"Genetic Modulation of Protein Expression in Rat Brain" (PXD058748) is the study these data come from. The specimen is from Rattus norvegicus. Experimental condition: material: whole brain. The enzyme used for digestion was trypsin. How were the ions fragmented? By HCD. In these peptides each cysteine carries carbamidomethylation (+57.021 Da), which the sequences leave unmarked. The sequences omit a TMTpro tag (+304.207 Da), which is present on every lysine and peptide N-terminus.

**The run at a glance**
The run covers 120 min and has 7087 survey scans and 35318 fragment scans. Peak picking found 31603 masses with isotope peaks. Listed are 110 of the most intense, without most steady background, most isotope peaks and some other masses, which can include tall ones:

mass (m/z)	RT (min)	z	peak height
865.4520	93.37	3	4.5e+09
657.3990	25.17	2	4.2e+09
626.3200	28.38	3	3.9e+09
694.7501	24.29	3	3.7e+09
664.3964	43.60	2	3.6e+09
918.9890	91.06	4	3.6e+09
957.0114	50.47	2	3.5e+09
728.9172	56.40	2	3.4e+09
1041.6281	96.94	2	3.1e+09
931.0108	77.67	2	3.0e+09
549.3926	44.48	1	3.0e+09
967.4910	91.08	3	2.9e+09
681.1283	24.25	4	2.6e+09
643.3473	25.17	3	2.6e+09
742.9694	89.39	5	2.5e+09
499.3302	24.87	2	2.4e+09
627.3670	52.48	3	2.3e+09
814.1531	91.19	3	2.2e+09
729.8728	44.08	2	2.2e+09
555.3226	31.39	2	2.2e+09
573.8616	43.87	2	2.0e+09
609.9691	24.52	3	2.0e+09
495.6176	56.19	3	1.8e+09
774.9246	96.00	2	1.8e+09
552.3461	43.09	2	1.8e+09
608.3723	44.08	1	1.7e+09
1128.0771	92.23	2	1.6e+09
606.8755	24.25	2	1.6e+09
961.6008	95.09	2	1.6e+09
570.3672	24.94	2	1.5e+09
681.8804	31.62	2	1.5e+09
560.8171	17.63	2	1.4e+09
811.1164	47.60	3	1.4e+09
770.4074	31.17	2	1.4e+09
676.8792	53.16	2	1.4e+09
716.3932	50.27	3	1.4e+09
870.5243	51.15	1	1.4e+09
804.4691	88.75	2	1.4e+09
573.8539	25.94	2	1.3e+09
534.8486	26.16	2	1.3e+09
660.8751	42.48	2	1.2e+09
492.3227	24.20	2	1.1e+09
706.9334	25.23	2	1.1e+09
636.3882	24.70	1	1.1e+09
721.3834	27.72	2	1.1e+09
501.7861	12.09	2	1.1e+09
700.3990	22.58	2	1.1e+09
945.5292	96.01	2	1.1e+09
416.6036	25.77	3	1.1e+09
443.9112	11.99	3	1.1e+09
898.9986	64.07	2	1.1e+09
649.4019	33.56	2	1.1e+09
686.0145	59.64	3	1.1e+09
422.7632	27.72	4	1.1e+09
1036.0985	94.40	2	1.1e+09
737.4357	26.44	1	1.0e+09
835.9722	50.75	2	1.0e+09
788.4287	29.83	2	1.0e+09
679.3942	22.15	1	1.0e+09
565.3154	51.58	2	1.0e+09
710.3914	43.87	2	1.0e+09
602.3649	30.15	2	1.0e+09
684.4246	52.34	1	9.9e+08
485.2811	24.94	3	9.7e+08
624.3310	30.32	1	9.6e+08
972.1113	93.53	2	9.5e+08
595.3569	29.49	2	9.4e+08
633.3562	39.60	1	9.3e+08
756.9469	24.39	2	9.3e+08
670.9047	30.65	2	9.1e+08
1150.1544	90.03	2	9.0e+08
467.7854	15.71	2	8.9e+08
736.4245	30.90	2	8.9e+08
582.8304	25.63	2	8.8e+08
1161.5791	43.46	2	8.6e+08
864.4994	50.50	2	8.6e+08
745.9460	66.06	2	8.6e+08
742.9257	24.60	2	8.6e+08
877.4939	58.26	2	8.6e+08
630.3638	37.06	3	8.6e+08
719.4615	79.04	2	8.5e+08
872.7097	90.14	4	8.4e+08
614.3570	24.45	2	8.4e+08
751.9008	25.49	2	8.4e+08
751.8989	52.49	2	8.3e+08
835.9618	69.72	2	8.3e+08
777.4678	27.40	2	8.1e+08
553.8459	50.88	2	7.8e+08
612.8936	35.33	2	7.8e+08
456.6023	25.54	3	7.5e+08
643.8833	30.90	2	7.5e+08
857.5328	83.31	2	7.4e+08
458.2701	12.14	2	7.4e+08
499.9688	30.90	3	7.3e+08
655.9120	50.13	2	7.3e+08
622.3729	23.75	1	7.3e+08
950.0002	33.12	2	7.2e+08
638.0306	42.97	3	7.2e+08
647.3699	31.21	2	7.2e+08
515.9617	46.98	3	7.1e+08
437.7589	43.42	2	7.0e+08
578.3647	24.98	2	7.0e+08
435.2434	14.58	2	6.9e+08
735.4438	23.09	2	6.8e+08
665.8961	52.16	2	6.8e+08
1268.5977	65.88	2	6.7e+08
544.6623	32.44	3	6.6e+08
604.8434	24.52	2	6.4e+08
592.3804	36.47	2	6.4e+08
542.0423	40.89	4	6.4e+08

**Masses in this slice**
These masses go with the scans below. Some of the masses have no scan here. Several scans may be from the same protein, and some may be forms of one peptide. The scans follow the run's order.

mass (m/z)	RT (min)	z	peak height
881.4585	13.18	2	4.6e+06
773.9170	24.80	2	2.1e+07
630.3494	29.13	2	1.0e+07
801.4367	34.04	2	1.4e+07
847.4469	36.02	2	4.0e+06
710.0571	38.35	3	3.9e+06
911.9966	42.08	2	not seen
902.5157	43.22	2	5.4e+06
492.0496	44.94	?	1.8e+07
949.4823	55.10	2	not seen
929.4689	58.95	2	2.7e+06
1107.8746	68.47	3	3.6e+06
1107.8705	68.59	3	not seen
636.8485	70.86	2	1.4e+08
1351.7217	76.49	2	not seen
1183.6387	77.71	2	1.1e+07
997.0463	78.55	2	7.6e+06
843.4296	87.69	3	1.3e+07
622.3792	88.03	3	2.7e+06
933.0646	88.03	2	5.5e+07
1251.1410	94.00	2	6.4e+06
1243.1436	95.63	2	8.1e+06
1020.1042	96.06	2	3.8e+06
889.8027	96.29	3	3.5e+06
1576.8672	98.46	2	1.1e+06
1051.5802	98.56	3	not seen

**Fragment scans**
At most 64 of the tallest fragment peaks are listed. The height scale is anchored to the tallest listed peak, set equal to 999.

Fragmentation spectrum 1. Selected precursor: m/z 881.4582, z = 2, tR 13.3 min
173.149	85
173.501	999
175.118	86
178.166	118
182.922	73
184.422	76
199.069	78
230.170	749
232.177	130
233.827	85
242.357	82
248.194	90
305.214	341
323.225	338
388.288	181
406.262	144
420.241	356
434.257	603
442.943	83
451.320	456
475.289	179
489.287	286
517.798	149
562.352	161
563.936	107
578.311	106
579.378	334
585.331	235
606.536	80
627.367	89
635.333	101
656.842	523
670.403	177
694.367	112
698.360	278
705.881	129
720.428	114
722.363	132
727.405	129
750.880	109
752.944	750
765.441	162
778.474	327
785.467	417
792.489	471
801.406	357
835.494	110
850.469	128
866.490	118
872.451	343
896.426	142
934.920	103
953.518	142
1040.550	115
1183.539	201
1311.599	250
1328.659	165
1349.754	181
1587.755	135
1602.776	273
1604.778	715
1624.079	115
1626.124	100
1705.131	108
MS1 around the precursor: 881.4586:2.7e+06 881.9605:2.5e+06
Candidate: EGSGSSSTGEQK
Estimated probability: 99%
Next best: none in contention
Protein: Stress-70 protein, mitochondrial (Hspa9, P48721)
Peak assignments:
ion	m/z
whole tag	305.214
a_1	406.262
b_1	434.257
y_1	451.320
y_2-NH3	562.352
b_3	578.311
y_2	579.378
b_4	635.333
a_5	694.367
b_5	722.363
y_4	765.441
y_5	866.490
prec-H2O^2+	872.451
b_7	896.426
y_6	953.518
y_7	1040.550
b_10	1183.539
b_11	1311.599
y_11	1328.659

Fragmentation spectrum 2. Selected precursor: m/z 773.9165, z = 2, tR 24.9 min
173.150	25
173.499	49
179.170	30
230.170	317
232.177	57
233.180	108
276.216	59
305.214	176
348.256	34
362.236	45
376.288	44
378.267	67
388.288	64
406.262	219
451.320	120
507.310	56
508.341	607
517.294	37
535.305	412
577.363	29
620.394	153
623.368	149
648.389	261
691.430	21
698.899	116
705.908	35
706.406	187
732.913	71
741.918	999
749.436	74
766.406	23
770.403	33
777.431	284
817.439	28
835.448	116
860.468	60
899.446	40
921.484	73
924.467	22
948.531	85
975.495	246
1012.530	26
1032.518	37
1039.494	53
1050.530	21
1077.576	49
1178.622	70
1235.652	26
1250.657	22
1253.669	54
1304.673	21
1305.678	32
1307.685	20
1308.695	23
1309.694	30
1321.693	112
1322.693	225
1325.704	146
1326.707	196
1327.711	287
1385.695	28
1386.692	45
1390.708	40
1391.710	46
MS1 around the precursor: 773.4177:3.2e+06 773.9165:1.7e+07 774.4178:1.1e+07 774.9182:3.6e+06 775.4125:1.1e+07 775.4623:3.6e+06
Candidate: TEIEM[Oxidation]DGK
Estimated probability: 99%
Next best: none in contention
Protein: Sodium/calcium exchanger 1 (Slc8a1, Q01728)
Peak assignments:
ion	m/z
whole tag	305.214
a_1	378.267
b_1	406.262
y_1	451.320
a_2	507.310
y_2	508.341
b_2-H2O	517.294
b_2	535.305
a_3	620.394
y_3	623.368
b_3	648.389
y_4-CH4SO	706.406
prec-CH4SO^2+	741.918
a_4	749.436
y_4	770.403
b_4	777.431
y_5-CH4SO	835.448
b_5-CH4SO	860.468
y_5	899.446
b_5	924.467
y_6-CH4SO	948.531
b_6-CH4SO	975.495
y_6	1012.530
b_7-CH4SO	1032.518
b_6	1039.494
y_7-CH4SO	1077.576

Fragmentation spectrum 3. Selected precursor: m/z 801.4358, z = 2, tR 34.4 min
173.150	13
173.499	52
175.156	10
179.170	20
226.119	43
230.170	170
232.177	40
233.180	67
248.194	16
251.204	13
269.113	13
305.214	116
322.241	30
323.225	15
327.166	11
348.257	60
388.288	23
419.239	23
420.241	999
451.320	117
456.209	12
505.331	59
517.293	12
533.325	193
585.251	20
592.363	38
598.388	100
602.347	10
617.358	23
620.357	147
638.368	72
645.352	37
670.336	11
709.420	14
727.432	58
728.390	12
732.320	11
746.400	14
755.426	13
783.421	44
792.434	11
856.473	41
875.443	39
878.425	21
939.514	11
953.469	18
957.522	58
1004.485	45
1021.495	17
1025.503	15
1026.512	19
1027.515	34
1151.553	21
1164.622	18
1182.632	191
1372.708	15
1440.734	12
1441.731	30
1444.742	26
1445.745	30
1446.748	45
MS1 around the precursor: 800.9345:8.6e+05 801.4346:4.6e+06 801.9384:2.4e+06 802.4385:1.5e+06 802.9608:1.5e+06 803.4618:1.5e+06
Candidate: DPQTEEFK
Estimated probability: 99%
Next best: none in contention
Protein: 17S U2 SnRNP complex component HTATSF1 (Htatsf1, A6KSQ2)
Peak assignments:
ion	m/z
int(PQ)	226.119
whole tag	305.214
int(PQT)	327.166
b_1	420.241
y_1	451.320
int(PQTE)	456.209
b_2	517.293
int(PQTEE)	585.251
y_2	598.388
a_3	617.358
b_3	645.352
y_3-H2O	709.420
y_3	727.432
b_4-H2O	728.390
int(PQTEEF)	732.320
b_4	746.400
prec-H2O^2+	792.434
y_4	856.473
b_5	875.443
y_5-H2O	939.514
y_5	957.522
b_6	1004.485
b_7	1151.553
y_7-H2O	1164.622
y_7	1182.632

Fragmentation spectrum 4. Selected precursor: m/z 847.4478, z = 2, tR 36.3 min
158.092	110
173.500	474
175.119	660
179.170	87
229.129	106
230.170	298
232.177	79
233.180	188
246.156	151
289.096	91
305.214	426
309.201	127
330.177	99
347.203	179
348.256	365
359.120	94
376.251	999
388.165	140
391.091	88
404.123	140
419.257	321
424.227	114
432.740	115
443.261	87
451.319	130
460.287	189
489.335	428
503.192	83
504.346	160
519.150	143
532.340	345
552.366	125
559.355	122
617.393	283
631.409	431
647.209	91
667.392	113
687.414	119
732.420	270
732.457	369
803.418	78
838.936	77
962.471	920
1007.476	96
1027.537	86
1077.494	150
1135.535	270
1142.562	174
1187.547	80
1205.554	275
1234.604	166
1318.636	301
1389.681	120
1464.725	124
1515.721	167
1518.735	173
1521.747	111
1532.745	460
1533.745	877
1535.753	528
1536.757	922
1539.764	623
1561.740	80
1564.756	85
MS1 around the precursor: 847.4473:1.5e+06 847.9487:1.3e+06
Candidate: AIQDDCQVITAR
Estimated probability: 99%
Next best: none in contention
Protein: Vacuolar protein sorting-associated protein 51 homolog (Vps51, A6HZC7)
Peak assignments:
ion	m/z
y_1-NH3	158.092
y_1	175.119
y_2-NH3	229.129
y_2	246.156
int(CQ)	289.096
whole tag	305.214
y_3-NH3	330.177
y_3	347.203
a_1	348.256
int(QDD)	359.120
b_1	376.251
int(CQV)	388.165
int(DDC)	391.091
int(DCQ)	404.123
y_7^2+	424.227
y_4-NH3	443.261
y_4	460.287
b_2	489.335
int(DCQV)	503.192
int(QDDC)	519.150
y_5	559.355
b_3	617.393
y_6	687.414
b_4	732.420
prec-NH3^2+	838.936
y_8	962.471
b_6	1007.476
y_9	1077.494
b_7	1135.535
y_10-H2O	1187.547
y_10	1205.554
b_8	1234.604
y_11	1318.636

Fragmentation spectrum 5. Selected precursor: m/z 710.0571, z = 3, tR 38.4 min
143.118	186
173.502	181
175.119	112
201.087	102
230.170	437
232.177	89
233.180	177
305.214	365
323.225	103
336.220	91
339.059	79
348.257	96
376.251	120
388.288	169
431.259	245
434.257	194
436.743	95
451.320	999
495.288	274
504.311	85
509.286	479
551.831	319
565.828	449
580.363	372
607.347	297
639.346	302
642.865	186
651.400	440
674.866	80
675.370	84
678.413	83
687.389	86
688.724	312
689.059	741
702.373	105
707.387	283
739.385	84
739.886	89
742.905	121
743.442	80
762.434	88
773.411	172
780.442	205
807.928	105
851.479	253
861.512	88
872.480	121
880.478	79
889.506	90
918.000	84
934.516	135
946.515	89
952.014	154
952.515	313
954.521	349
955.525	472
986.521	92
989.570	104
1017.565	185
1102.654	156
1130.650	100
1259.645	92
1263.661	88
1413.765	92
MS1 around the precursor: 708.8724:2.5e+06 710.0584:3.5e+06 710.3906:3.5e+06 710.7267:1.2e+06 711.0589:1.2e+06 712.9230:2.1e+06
Candidate: EREAVQLM[Oxidation]AEAEK
Estimated probability: 99%
Next best: none in contention
Protein: Beta-soluble NSF attachment protein (Napb, P85969)
Peak assignments:
ion	m/z
whole tag	305.214
b_1	434.257
b_5-NH3^2+	436.743
y_1	451.320
b_6^2+	509.286
b_7^2+	565.828
y_2	580.363
b_8^2+	639.346
y_3	651.400
b_9^2+	674.866
b_9^2+ isotope	675.370
prec-CH4SO^3+	688.724
prec-CH4SO^3+ isotope	689.059
b_3-NH3	702.373
b_10^2+	739.385
b_10^2+ isotope	739.886
y_4-H2O	762.434
b_4-NH3	773.411
y_4	780.442
y_5	851.479
a_5	861.512
b_5-NH3	872.480
b_5	889.506
y_6-CH4SO	934.516
a_6	989.570
b_6	1017.565
a_7	1102.654
b_7	1130.650
b_10-CH4SO	1413.765

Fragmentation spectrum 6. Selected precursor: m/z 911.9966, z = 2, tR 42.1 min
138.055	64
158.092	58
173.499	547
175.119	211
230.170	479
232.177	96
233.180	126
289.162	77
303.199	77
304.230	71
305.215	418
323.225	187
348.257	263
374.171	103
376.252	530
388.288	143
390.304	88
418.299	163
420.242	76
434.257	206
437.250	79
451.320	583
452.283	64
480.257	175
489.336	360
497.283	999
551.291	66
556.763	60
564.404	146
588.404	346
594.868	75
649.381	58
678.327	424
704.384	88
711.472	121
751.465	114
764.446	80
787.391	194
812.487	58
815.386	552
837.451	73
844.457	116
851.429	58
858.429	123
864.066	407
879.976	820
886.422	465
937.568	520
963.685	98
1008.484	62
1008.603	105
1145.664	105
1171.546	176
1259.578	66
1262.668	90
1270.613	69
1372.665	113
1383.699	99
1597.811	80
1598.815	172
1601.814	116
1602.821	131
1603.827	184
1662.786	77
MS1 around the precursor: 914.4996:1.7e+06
Candidate: EEDHAPEFIK
Estimated probability: 99%
Next best: none in contention
Protein: Actin-associated protein FAM107A (Fam107a, M0R3K6)
Peak assignments:
ion	m/z
whole tag	305.215
int(PEF)	374.171
b_1	434.257
y_1	451.320
b_7^2+	556.763
y_2	564.404
b_3	678.327
y_3	711.472
a_4	787.391
b_4	815.386
a_5	858.429
b_5	886.422
y_5	937.568
y_6	1008.603
y_7	1145.664
b_8	1259.578
b_9	1372.665

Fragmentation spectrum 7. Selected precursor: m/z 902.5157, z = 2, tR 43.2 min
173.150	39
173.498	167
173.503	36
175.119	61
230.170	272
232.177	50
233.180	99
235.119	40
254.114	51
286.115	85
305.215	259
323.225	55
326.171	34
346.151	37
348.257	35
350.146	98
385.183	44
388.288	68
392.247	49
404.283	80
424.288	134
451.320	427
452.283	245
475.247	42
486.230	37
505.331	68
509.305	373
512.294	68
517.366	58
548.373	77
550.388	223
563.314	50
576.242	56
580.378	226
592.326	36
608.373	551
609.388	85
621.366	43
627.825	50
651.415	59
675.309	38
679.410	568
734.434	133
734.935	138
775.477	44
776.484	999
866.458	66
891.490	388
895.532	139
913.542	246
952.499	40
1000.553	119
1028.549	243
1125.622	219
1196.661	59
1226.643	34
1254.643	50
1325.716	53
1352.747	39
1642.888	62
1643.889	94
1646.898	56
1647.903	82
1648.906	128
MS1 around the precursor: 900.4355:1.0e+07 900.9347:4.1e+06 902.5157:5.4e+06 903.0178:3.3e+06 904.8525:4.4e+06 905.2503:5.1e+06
Candidate: FGVAPDHPEVK
Estimated probability: 99%
Next best: none in contention
Protein: NADPH:adrenodoxin oxidoreductase, mitochondrial (Fdxr, P56522)
Peak assignments:
ion	m/z
int(HP)	235.119
whole tag	305.215
int(PEV)	326.171
int(PDH)	350.146
a_1	424.288
y_1	451.320
b_1	452.283
b_2	509.305
y_2	550.388
int(PDHPE)	576.242
a_3	580.378
b_3	608.373
b_9^2+	627.825
a_4	651.415
int(PDHPEV)	675.309
b_4	679.410
y_4	776.484
b_6	891.490
y_5-H2O	895.532
y_5	913.542
a_7	1000.553
b_7	1028.549
y_8	1196.661
a_9	1226.643
b_9	1254.643
y_10	1352.747

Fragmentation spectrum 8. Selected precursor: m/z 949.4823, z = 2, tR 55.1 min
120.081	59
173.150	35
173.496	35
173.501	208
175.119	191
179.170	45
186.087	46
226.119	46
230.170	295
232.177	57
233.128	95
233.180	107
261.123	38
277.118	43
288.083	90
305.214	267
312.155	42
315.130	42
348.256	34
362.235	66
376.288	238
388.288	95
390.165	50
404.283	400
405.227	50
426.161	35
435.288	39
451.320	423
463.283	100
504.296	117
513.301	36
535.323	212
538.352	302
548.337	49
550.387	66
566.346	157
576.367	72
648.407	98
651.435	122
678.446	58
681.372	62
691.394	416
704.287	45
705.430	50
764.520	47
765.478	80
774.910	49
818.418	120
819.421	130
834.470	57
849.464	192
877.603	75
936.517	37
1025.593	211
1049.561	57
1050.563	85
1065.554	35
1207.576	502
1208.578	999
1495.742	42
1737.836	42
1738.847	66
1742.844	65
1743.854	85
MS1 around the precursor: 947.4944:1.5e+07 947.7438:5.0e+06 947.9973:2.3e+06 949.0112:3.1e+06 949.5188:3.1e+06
Candidate: GTLDPYEGQEVMVR
Estimated probability: 99%
Next best: none in contention
Protein: Platelet-activating factor acetylhydrolase 2, cytoplasmic (Pafah2, P83006)
Peak assignments:
ion	m/z
y_1	175.119
whole tag	305.214
int(EGQ)	315.130
b_1	362.235
int(PYE)	390.165
y_3	405.227
a_2	435.288
b_2	463.283
y_4	504.296
b_3	576.367
b_4	691.394
int(PYEGQE)	704.287
y_7	818.418
y_10	1207.576

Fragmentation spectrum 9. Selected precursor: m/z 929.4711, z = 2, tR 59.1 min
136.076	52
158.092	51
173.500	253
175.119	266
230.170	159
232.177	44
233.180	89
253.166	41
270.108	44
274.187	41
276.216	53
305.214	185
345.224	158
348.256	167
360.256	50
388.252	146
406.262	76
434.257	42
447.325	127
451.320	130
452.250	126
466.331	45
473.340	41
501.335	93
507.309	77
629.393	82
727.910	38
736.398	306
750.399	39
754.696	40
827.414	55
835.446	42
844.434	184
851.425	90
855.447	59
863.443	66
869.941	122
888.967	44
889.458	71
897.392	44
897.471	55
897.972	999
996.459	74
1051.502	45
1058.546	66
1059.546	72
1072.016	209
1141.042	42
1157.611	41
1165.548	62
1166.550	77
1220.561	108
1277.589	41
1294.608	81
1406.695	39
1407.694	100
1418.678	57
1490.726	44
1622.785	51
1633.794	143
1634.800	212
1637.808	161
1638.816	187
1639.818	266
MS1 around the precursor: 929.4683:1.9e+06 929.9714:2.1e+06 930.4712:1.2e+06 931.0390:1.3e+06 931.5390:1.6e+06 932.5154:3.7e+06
Candidate: M[Oxidation]IQNAEDVYEAVR
Estimated probability: 99%
Next best: none in contention
Protein: Serine protease HTRA2, mitochondrial (Htra2, F7FLZ6)
Peak assignments:
ion	m/z
immonium Y	136.076
y_1-NH3	158.092
y_1	175.119
y_2	274.187
whole tag	305.214
y_3	345.224
b_1	452.250
b_2-CH4SO	501.335
b_3-CH4SO	629.393
y_6	736.398
y_7	851.425
prec-CH4SO^2+	897.471
y_9	1051.502
b_7-CH4SO	1058.546
b_7-CH4SO isotope	1059.546
b_8-CH4SO	1157.611
y_10	1165.548
y_10 isotope	1166.550
y_12	1406.695

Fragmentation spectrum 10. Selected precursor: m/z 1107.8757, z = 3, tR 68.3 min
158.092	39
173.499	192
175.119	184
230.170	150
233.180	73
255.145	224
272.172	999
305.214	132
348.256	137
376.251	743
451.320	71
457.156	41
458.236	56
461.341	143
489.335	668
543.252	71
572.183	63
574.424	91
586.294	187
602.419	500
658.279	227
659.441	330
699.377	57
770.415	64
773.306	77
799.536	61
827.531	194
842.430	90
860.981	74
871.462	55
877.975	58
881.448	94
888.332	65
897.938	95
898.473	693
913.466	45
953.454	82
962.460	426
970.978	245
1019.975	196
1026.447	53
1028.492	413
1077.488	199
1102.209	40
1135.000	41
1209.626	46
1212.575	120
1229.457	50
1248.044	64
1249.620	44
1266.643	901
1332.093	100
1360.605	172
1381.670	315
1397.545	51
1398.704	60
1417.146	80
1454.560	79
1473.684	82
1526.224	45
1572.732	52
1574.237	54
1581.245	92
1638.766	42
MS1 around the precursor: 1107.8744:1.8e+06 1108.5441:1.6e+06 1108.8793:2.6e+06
Candidate: ALLGPAPEDDDERAADDGPVDQALGAGEPR
Estimated probability: 99%
Next best: none in contention
Protein: KIF-binding protein (Kifbp, Q4G074)
Peak assignments:
ion	m/z
y_1-NH3	158.092
y_1	175.119
y_2-NH3	255.145
y_2	272.172
whole tag	305.214
a_1	348.256
b_1	376.251
int(PEDD)	457.156
y_4	458.236
a_2	461.341
b_2	489.335
int(PEDDD)	572.183
a_3	574.424
y_6	586.294
b_3	602.419
b_4	659.441
y_7	699.377
y_8	770.415
a_6	799.536
b_6	827.531
b_13^2+	842.430
y_9-NH3	881.448
y_18^2+	897.938
y_9	898.473
b_15^2+	913.466
y_19-H2O^2+	953.454
y_19^2+	962.460
b_16^2+	970.978
y_20^2+	1019.975
b_17^2+	1028.492
y_21^2+	1077.488
prec-NH3^3+	1102.209
y_22^2+	1135.000
y_12	1209.626
b_21^2+	1212.575
y_24^2+	1248.044
y_13-NH3	1249.620
y_13	1266.643
y_26^2+	1332.093
y_27^2+	1360.605
y_14	1381.670
b_11	1398.704
y_28^2+	1417.146
y_29^2+	1473.684
y_17	1638.766

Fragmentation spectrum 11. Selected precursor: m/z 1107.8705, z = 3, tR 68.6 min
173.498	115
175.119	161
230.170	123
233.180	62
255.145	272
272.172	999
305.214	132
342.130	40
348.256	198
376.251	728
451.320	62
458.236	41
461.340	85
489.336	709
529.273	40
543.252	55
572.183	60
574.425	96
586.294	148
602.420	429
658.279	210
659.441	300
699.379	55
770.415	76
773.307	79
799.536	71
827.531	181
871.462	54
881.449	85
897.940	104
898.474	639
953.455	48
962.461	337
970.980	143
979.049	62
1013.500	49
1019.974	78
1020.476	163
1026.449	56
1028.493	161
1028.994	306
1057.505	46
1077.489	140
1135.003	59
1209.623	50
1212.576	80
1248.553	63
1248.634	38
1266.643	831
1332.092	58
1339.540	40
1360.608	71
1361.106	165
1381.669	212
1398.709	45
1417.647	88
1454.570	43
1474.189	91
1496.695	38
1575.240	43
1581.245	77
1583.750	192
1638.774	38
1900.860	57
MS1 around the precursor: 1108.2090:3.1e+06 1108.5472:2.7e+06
The same precursor as scan 10 and at about the same time. Recurring here: scan 10's y_17, y_18^2+, y_19^2+, y_20^2+, y_21^2+, y_22^2+, y_26^2+ and y_27^2+.
Candidate: ALLGPAPEDDDERAADDGPVDQALGAGEPR
Estimated probability: 99%
Next best: none in contention
Protein: KIF-binding protein (Kifbp, Q4G074)
Peak assignments:
ion	m/z
y_1	175.119
y_2-NH3	255.145
y_2	272.172
whole tag	305.214
int(PED)	342.130
a_1	348.256
b_1	376.251
y_4	458.236
a_2	461.340
b_2	489.336
y_5	529.273
int(PEDDD)	572.183
a_3	574.425
y_6	586.294
b_3	602.420
b_4	659.441
y_7	699.379
y_8	770.415
a_6	799.536
b_6	827.531
y_9-NH3	881.449
y_18^2+	897.940
y_9	898.474
y_19-H2O^2+	953.455
y_19^2+	962.461
b_16^2+	970.980
y_10	1013.500
y_20^2+	1019.974
y_20^2+ isotope	1020.476
b_17^2+	1028.493
b_17^2+ isotope	1028.994
y_21^2+	1077.489
y_22^2+	1135.003
y_12	1209.623
b_21^2+	1212.576
y_13-H2O	1248.634
y_13	1266.643
y_26^2+	1332.092
y_27^2+	1360.608
y_27^2+ isotope	1361.106
y_14	1381.669
b_11	1398.709
y_15	1496.695
y_17	1638.774

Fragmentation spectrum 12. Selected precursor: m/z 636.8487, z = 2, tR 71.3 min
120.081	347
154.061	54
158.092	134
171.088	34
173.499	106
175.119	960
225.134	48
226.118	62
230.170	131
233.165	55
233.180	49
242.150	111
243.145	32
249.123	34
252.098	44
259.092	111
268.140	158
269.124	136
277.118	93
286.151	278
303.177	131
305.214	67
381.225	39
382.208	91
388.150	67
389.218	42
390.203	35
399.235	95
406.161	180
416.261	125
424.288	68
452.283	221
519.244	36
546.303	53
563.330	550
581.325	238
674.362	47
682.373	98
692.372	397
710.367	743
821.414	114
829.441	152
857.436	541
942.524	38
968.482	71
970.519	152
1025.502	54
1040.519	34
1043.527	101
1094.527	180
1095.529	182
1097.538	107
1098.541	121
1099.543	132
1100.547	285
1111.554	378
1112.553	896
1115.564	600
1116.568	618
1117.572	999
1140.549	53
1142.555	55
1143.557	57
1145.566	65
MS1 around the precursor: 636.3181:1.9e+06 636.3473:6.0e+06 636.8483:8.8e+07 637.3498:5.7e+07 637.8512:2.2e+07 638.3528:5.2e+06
Candidate: FEEFLQR
Estimated probability: 99%
Next best: none in contention
Protein: 2-oxoglutarate dehydrogenase complex component E1 (Ogdh, Q5XI78)
Peak assignments:
ion	m/z
immonium F	120.081
y_1-NH3	158.092
y_1	175.119
int(LQ)	242.150
int(EF-CO)	249.123
int(EE)	259.092
int(EF)	277.118
y_2-NH3	286.151
y_2	303.177
whole tag	305.214
int(EEF-H2O)	388.150
int(FLQ)	389.218
int(EFL)	390.203
y_3-NH3	399.235
int(EEF)	406.161
y_3	416.261
a_1	424.288
b_1	452.283
int(EEFL)	519.244
y_4-NH3	546.303
y_4	563.330
b_2	581.325
y_5-H2O	674.362
a_3	682.373
y_5	692.372
b_3	710.367
y_6	821.414
a_4	829.441
b_4	857.436
a_5	942.524
b_5	970.519

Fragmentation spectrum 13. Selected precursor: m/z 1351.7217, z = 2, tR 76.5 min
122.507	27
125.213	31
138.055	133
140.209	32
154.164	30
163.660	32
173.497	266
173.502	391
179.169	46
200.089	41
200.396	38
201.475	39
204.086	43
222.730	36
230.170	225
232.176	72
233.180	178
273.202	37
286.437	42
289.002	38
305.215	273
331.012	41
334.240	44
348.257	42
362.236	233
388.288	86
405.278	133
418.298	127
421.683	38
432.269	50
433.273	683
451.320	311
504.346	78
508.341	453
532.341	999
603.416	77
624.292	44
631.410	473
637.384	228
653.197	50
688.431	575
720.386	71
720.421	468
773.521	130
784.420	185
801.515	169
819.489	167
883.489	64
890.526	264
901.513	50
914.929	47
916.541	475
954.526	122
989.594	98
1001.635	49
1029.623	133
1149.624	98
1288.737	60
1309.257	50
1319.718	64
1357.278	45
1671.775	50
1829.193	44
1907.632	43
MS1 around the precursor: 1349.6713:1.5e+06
Candidate: GAVVGIDLGTTNSCVAVM[Oxidation]EGK
Estimated probability: 99%
Next best: none in contention
Protein: Stress-70 protein, mitochondrial (Hspa9, P48721)
Peak assignments:
ion	m/z
whole tag	305.215
a_1	334.240
b_1	362.236
a_2	405.278
b_2	433.273
y_1	451.320
a_3	504.346
y_2	508.341
b_3	532.341
a_4	603.416
b_4	631.410
y_3	637.384
b_5	688.431
y_4-CH4SO	720.421
a_6	773.521
y_4	784.420
b_6	801.515
y_5-CH4SO	819.489
y_5	883.489
y_6-CH4SO	890.526
b_7	916.541
y_6	954.526
y_7-CH4SO	989.594
a_8	1001.635
b_8	1029.623
y_8-CH4SO	1149.624
b_11	1288.737
prec-CH4SO^2+	1319.718

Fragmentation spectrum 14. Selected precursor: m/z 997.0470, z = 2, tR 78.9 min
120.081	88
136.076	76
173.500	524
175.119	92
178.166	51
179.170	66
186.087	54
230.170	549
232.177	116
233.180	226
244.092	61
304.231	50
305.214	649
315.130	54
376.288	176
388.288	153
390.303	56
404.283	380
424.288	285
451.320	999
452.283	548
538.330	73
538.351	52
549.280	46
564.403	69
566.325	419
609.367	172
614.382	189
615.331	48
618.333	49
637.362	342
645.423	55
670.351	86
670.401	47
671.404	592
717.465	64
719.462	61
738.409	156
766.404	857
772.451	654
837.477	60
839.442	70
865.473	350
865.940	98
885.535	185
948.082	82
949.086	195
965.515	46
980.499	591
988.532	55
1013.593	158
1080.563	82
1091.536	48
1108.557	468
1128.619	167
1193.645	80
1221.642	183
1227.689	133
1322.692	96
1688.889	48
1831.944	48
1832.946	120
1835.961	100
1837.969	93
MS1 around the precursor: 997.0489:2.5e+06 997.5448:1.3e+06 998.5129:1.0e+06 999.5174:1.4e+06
Candidate: FNAEVDQITGYK
Estimated probability: 99%
Next best: none in contention
Protein: cGMP-specific 3',5'-cyclic phosphodiesterase (Pde5a, O54735)
Peak assignments:
ion	m/z
immonium F	120.081
immonium Y	136.076
int(NA)	186.087
int(DQ)	244.092
whole tag	305.214
int(NAE)	315.130
a_1	424.288
y_1	451.320
b_1	452.283
a_2	538.330
b_2	566.325
a_3	609.367
y_2	614.382
b_3	637.362
y_9-NH3^2+	670.351
y_3	671.404
a_4	738.409
b_4	766.404
y_4	772.451
a_5	837.477
b_5	865.473
y_5	885.535
b_6	980.499
prec-NH3^2+	988.532
y_6	1013.593
a_7	1080.563
b_7-NH3	1091.536
b_7	1108.557
y_7	1128.619
a_8	1193.645
b_8	1221.642
y_8	1227.689
b_9	1322.692

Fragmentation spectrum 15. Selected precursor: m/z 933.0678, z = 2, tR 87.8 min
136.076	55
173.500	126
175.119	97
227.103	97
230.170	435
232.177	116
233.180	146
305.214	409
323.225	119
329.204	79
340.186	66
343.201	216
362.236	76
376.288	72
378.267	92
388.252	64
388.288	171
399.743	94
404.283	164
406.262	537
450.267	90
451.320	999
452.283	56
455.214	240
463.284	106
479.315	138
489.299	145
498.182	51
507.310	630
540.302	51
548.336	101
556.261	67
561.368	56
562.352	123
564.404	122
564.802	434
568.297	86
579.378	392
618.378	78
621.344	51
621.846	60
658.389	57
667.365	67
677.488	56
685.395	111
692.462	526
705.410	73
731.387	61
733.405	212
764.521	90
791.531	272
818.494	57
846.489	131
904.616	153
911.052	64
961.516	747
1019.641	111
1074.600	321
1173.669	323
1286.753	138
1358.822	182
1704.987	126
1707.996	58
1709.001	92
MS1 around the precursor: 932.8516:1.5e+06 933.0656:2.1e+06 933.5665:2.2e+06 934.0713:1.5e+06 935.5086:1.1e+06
Candidate: TTPELDIVLQK
Estimated probability: 99%
Next best: none in contention
Protein: Elongator complex protein 1 (Elp1, Q8VHU4)
Peak assignments:
ion	m/z
int(PE)	227.103
whole tag	305.214
int(PEL)	340.186
a_1	378.267
b_1	406.262
y_1	451.320
int(PELD)	455.214
a_2	479.315
b_2-H2O	489.299
b_2	507.310
y_2-H2O	561.368
y_2-NH3	562.352
int(PELDI)	568.297
y_2	579.378
int(PELDIV)	667.365
y_3	692.462
a_4	705.410
b_4	733.405
y_4	791.531
a_5	818.494
b_5	846.489
y_5	904.616
b_6	961.516
y_6	1019.641
b_7	1074.600
b_8	1173.669
b_9	1286.753
y_9	1358.822

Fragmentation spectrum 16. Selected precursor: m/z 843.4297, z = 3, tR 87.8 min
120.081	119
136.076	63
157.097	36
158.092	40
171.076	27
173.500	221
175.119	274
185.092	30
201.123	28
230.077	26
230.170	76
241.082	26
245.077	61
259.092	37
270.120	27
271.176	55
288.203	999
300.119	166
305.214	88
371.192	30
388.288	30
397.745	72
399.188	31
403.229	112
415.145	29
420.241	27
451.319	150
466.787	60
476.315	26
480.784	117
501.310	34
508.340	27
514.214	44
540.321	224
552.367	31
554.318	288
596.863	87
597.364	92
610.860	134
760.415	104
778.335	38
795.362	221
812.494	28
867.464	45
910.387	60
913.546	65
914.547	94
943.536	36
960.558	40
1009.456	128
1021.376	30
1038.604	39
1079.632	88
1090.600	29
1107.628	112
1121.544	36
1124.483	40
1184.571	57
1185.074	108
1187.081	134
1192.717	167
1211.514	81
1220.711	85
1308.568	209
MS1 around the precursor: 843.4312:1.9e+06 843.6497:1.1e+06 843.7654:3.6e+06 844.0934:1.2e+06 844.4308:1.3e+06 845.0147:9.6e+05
Candidate: GRPITMFIPSDVDNYDDIR
Estimated probability: 99%
Next best: none in contention
Protein: Echinoderm microtubule-associated protein-like 4 (Eml4, A0A0G2K2Z0)
Peak assignments:
ion	m/z
immonium F	120.081
immonium Y	136.076
int(PS-CO)	157.097
y_1-NH3	158.092
y_1	175.119
int(PS)	185.092
int(DN)	230.077
y_2-NH3	271.176
y_2	288.203
int(PSD)	300.119
whole tag	305.214
int(PSDV)	399.188
y_3	403.229
b_6^2+	480.784
b_2-NH3	501.310
int(PSDVD)	514.214
b_7^2+	554.318
b_8^2+	610.860
b_11^2+	760.415
y_6-NH3	778.335
y_6	795.362
b_5-NH3	812.494
b_13^2+	867.464
y_7	910.387
b_6-NH3	943.536
b_6	960.558
y_8	1009.456
a_7	1079.632
b_7-NH3	1090.600
b_7	1107.628
y_9	1124.483
a_8	1192.717
y_10	1211.514
b_8	1220.711
y_11	1308.568

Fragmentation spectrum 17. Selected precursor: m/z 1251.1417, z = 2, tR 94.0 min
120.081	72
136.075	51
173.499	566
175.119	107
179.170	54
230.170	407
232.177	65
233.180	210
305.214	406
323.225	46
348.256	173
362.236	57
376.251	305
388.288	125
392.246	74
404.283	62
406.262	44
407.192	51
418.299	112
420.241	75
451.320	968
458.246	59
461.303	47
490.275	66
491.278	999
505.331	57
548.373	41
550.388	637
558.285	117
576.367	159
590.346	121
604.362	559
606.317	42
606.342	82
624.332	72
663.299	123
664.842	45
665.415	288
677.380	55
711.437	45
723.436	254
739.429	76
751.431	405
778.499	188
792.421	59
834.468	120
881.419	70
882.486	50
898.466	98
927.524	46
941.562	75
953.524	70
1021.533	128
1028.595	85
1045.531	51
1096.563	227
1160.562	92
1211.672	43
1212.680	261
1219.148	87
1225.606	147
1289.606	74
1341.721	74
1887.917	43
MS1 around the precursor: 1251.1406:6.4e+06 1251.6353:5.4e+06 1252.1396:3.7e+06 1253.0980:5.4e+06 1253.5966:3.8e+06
Candidate: ADIFM[Oxidation]FDEPSSYLDVK
Estimated probability: 99%
Next best: none in contention
Protein: ATP-binding cassette sub-family E member 1 (Abce1, A6IYH8)
Peak assignments:
ion	m/z
immonium F	120.081
immonium Y	136.075
whole tag	305.214
a_1	348.256
b_1	376.251
y_1	451.320
b_2	491.278
y_2	550.388
a_3	576.367
b_3	604.362
int(PSSYLD)	663.299
y_3	665.415
a_4	723.436
b_4	751.431
y_4	778.499
b_5-CH4SO	834.468
b_5	898.466
y_5	941.562
y_6	1028.595
b_6	1045.531
b_7-CH4SO	1096.563
b_7	1160.562
y_8	1212.680
prec-CH4SO^2+	1219.148
b_8-CH4SO	1225.606
b_8	1289.606
y_9	1341.721

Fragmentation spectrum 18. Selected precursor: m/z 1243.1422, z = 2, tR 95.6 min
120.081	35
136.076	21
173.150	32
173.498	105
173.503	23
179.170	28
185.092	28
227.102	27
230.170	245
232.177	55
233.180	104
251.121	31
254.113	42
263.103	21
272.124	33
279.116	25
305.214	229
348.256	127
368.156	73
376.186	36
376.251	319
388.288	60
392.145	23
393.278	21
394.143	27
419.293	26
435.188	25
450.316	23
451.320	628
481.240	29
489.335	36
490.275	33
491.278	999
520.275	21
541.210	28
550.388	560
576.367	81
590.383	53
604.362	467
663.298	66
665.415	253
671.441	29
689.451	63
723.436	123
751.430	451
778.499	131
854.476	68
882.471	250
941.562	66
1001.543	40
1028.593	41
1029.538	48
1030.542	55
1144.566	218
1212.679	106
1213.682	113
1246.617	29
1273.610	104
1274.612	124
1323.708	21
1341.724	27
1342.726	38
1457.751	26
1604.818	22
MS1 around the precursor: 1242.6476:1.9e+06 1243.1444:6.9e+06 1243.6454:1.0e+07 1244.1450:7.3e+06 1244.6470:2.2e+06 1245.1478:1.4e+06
Relative to scan 17, the neutral mass is about 16.00 Da lighter. Shared peaks include that scan's y_1, y_2, y_3, y_4, y_5, y_6, y_8 and y_9. Moved by the same mass: scan 17's b_5 to 882.471, b_6 to 1029.538, b_7 to 1144.566, b_8 to 1273.610.
Candidate: ADIFMFDEPSSYLDVK
Estimated probability: 99%
Next best: none in contention
Protein: ATP-binding cassette sub-family E member 1 (Abce1, A6IYH8)
Peak assignments:
ion	m/z
immonium F	120.081
immonium Y	136.076
int(PS)	185.092
int(EP)	227.102
int(FM-CO)	251.121
int(PSS-H2O)	254.113
int(FD)	263.103
int(PSS)	272.124
int(FM)	279.116
whole tag	305.214
a_1	348.256
int(DIF)	376.186
b_1	376.251
int(FDE)	392.145
int(MFD)	394.143
int(PSSY)	435.188
y_1	451.320
b_2	491.278
int(FMFD)	541.210
y_2	550.388
a_3	576.367
b_3	604.362
int(PSSYLD)	663.298
y_3	665.415
a_4	723.436
b_4	751.430
y_4	778.499
a_5	854.476
b_5	882.471
y_5	941.562
a_6	1001.543
y_6	1028.593
b_6	1029.538
b_6 isotope	1030.542
b_7	1144.566
y_8	1212.679
y_8 isotope	1213.682
b_8	1273.610
b_8 isotope	1274.612
y_9-H2O	1323.708
y_9	1341.724
y_9 isotope	1342.726

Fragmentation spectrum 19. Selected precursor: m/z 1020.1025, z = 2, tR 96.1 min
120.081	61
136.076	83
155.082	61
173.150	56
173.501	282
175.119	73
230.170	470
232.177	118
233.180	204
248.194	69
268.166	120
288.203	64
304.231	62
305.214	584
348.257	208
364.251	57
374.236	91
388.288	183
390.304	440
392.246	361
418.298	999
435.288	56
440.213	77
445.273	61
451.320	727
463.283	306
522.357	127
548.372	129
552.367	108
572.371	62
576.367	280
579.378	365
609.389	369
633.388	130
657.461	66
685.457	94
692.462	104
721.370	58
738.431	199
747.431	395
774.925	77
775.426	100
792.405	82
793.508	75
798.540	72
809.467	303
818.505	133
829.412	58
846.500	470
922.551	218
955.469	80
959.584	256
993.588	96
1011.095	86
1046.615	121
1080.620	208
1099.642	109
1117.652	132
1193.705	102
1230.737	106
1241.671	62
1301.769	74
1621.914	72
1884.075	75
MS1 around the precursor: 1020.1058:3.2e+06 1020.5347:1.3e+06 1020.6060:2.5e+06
Candidate: LPGLITSMETIGAK
Estimated probability: 99%
Next best: none in contention
Protein: Exocyst complex component 7 (Exoc7, O54922)
Peak assignments:
ion	m/z
int(PGL)	268.166
whole tag	305.214
a_1	390.304
b_1	418.298
y_1	451.320
y_2	522.357
b_3	572.371
y_3	579.378
a_4	657.461
b_4	685.457
y_4	692.462
y_5	793.508
b_5	798.540
y_6	922.551
prec-H2O^2+	1011.095
b_8-H2O	1099.642
b_8	1117.652
y_9	1241.671
y_13	1621.914

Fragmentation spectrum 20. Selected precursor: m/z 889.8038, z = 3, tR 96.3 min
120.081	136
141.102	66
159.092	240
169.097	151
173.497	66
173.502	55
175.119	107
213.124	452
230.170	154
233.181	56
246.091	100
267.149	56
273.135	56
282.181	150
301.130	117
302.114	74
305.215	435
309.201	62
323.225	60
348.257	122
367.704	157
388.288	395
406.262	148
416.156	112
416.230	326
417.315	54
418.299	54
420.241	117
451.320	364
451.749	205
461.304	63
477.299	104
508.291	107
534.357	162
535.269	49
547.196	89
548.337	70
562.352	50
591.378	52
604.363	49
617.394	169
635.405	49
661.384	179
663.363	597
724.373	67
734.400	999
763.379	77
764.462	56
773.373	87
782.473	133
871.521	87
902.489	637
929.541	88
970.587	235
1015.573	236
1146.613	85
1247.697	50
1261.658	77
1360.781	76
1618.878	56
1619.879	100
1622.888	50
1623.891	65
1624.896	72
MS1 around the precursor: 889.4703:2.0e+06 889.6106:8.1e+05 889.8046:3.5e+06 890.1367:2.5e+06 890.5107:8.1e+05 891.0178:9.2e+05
Candidate: TAADAPAIMNWDLFFTM[Oxidation]K
Estimated probability: 85%
Next best: none in contention
Protein: Prolyl endopeptidase-like (Prepl, Q5HZA6)
Peak assignments:
ion	m/z
immonium F	120.081
immonium W	159.092
int(PAI)	282.181
whole tag	305.215
b_1	406.262
int(NWD)	416.156
y_1	451.320
b_2	477.299
y_2-CH4SO	534.357
int(MNWD)	547.196
b_3	548.337
y_3-CH4SO	635.405
b_4	663.363
b_5	734.400
y_4-CH4SO	782.473
b_7	902.489
y_5-CH4SO	929.541
b_8	1015.573
b_9	1146.613

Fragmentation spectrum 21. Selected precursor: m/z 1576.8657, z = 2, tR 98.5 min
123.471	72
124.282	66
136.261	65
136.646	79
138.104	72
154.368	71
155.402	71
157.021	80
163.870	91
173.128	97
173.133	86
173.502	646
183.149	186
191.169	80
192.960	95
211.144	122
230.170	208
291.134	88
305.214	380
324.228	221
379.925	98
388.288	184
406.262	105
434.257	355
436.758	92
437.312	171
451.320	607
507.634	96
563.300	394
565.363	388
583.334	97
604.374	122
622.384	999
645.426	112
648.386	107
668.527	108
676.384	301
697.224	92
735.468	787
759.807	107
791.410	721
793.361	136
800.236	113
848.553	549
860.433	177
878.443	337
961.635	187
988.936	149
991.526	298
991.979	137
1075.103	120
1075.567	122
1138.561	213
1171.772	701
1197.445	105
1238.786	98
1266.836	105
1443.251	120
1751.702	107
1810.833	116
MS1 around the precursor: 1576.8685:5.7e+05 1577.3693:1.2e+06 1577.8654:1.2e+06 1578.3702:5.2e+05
Candidate: EELDSLM[Oxidation]TDETIANVPILILGNK
Estimated probability: 99%
Next best: none in contention
Protein: Small COPII coat GTPase SAR1B (Sar1b, Q5HZY2)
Peak assignments:
ion	m/z
int(PI-CO)	183.149
int(PI)	211.144
whole tag	305.214
int(PIL)	324.228
a_1	406.262
b_1	434.257
int(PILI)	437.312
y_1	451.320
b_2	563.300
y_2	565.363
y_3-H2O	604.374
y_3	622.384
a_3	648.386
b_3	676.384
y_4	735.468
b_4	791.410
y_5	848.553
b_5-H2O	860.433
b_5	878.443
y_6	961.635
b_6	991.526
b_7	1138.561
y_8	1171.772

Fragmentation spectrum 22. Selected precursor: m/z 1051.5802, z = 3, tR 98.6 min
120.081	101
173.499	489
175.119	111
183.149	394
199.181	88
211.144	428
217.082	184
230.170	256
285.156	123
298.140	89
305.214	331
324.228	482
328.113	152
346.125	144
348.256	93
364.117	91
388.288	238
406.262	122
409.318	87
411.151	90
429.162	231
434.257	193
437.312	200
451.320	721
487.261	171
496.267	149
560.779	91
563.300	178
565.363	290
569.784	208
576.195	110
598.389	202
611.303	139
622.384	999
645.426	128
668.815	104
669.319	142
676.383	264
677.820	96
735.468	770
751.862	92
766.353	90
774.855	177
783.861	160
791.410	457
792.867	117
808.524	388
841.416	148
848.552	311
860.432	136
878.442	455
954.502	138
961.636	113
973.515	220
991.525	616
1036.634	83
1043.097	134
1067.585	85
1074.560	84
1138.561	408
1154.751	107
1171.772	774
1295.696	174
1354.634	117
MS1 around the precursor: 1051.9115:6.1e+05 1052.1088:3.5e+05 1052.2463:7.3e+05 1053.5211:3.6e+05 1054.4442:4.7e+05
The same neutral mass as scan 21, at another charge and at about the same time. The peaks in common include scan 21's b_7, y_1, y_2, y_3, y_4, y_5, y_6 and y_8.
Candidate: EELDSLM[Oxidation]TDETIANVPILILGNK
Estimated probability: 99%
Next best: none in contention
Protein: Small COPII coat GTPase SAR1B (Sar1b, Q5HZY2)
Peak assignments:
ion	m/z
int(PI-CO)	183.149
int(PI)	211.144
int(TD)	217.082
int(ANV)	285.156
whole tag	305.214
int(PIL)	324.228
int(TDE-H2O)	328.113
int(TDE)	346.125
int(M[Oxidation]TD)	364.117
a_1	406.262
b_1	434.257
int(PILI)	437.312
y_1	451.320
b_2	563.300
y_2	565.363
y_3	622.384
b_3	676.383
y_4	735.468
b_4	791.410
y_5	848.552
b_5-H2O	860.432
b_5	878.442
y_6	961.636
b_6-H2O	973.515
b_6	991.525
b_7-CH4SO	1074.560
b_7	1138.561
y_8-NH3	1154.751
y_8	1171.772
b_9	1354.634
Further peaks fit a co-eluting peptide: TFCQLILDPIFK (2+), giving y_2 598.389, y_4 808.524, b_4 841.416, b_5 954.502, y_6 1036.634, b_6 1067.585, b_8 1295.696

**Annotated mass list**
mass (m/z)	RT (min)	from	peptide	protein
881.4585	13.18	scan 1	EGSGSSSTGEQK	Hspa9
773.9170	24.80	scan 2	TEIEM[Oxidation]DGK	Slc8a1
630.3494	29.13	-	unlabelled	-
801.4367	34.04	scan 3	DPQTEEFK	Htatsf1
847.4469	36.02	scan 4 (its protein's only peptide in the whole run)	AIQDDCQVITAR	Vps51 (rests on one peptide)
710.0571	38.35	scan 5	EREAVQLM[Oxidation]AEAEK	Napb
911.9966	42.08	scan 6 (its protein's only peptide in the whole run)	EEDHAPEFIK	Fam107a (rests on one peptide)
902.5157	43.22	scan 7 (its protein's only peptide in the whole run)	FGVAPDHPEVK	Fdxr (rests on one peptide)
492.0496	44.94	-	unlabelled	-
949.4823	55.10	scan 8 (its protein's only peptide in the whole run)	GTLDPYEGQEVMVR	Pafah2 (rests on one peptide)
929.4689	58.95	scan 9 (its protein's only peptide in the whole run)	M[Oxidation]IQNAEDVYEAVR	Htra2 (rests on one peptide)
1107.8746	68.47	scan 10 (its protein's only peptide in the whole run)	ALLGPAPEDDDERAADDGPVDQALGAGEPR	Kifbp (rests on one peptide)
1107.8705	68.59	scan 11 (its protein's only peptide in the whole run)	ALLGPAPEDDDERAADDGPVDQALGAGEPR	Kifbp (rests on one peptide)
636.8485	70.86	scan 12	FEEFLQR	Ogdh
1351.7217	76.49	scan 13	GAVVGIDLGTTNSCVAVM[Oxidation]EGK	Hspa9
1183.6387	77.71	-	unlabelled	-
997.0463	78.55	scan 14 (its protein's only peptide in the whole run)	FNAEVDQITGYK	Pde5a (rests on one peptide)
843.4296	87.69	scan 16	GRPITMFIPSDVDNYDDIR	Eml4
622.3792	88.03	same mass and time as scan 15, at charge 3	TTPELDIVLQK	Elp1
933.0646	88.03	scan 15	TTPELDIVLQK	Elp1
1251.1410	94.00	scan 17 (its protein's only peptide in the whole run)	ADIFM[Oxidation]FDEPSSYLDVK	Abce1 (rests on one peptide)
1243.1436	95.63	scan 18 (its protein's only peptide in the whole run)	ADIFMFDEPSSYLDVK	Abce1 (rests on one peptide)
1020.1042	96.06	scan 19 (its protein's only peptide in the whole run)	LPGLITSMETIGAK	Exoc7 (rests on one peptide)
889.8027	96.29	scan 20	TAADAPAIMNWDLFFTM[Oxidation]K	Prepl
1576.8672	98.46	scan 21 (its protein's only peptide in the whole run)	EELDSLM[Oxidation]TDETIANVPILILGNK	Sar1b (rests on one peptide)
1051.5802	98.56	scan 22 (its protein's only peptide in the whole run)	EELDSLM[Oxidation]TDETIANVPILILGNK	Sar1b (rests on one peptide)

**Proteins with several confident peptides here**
- Scans 1 and 13: 2 peptides of Stress-70 protein, mitochondrial (Hspa9, P48721). These scans cover residues 53-73 and 660-671 of its 679 residues.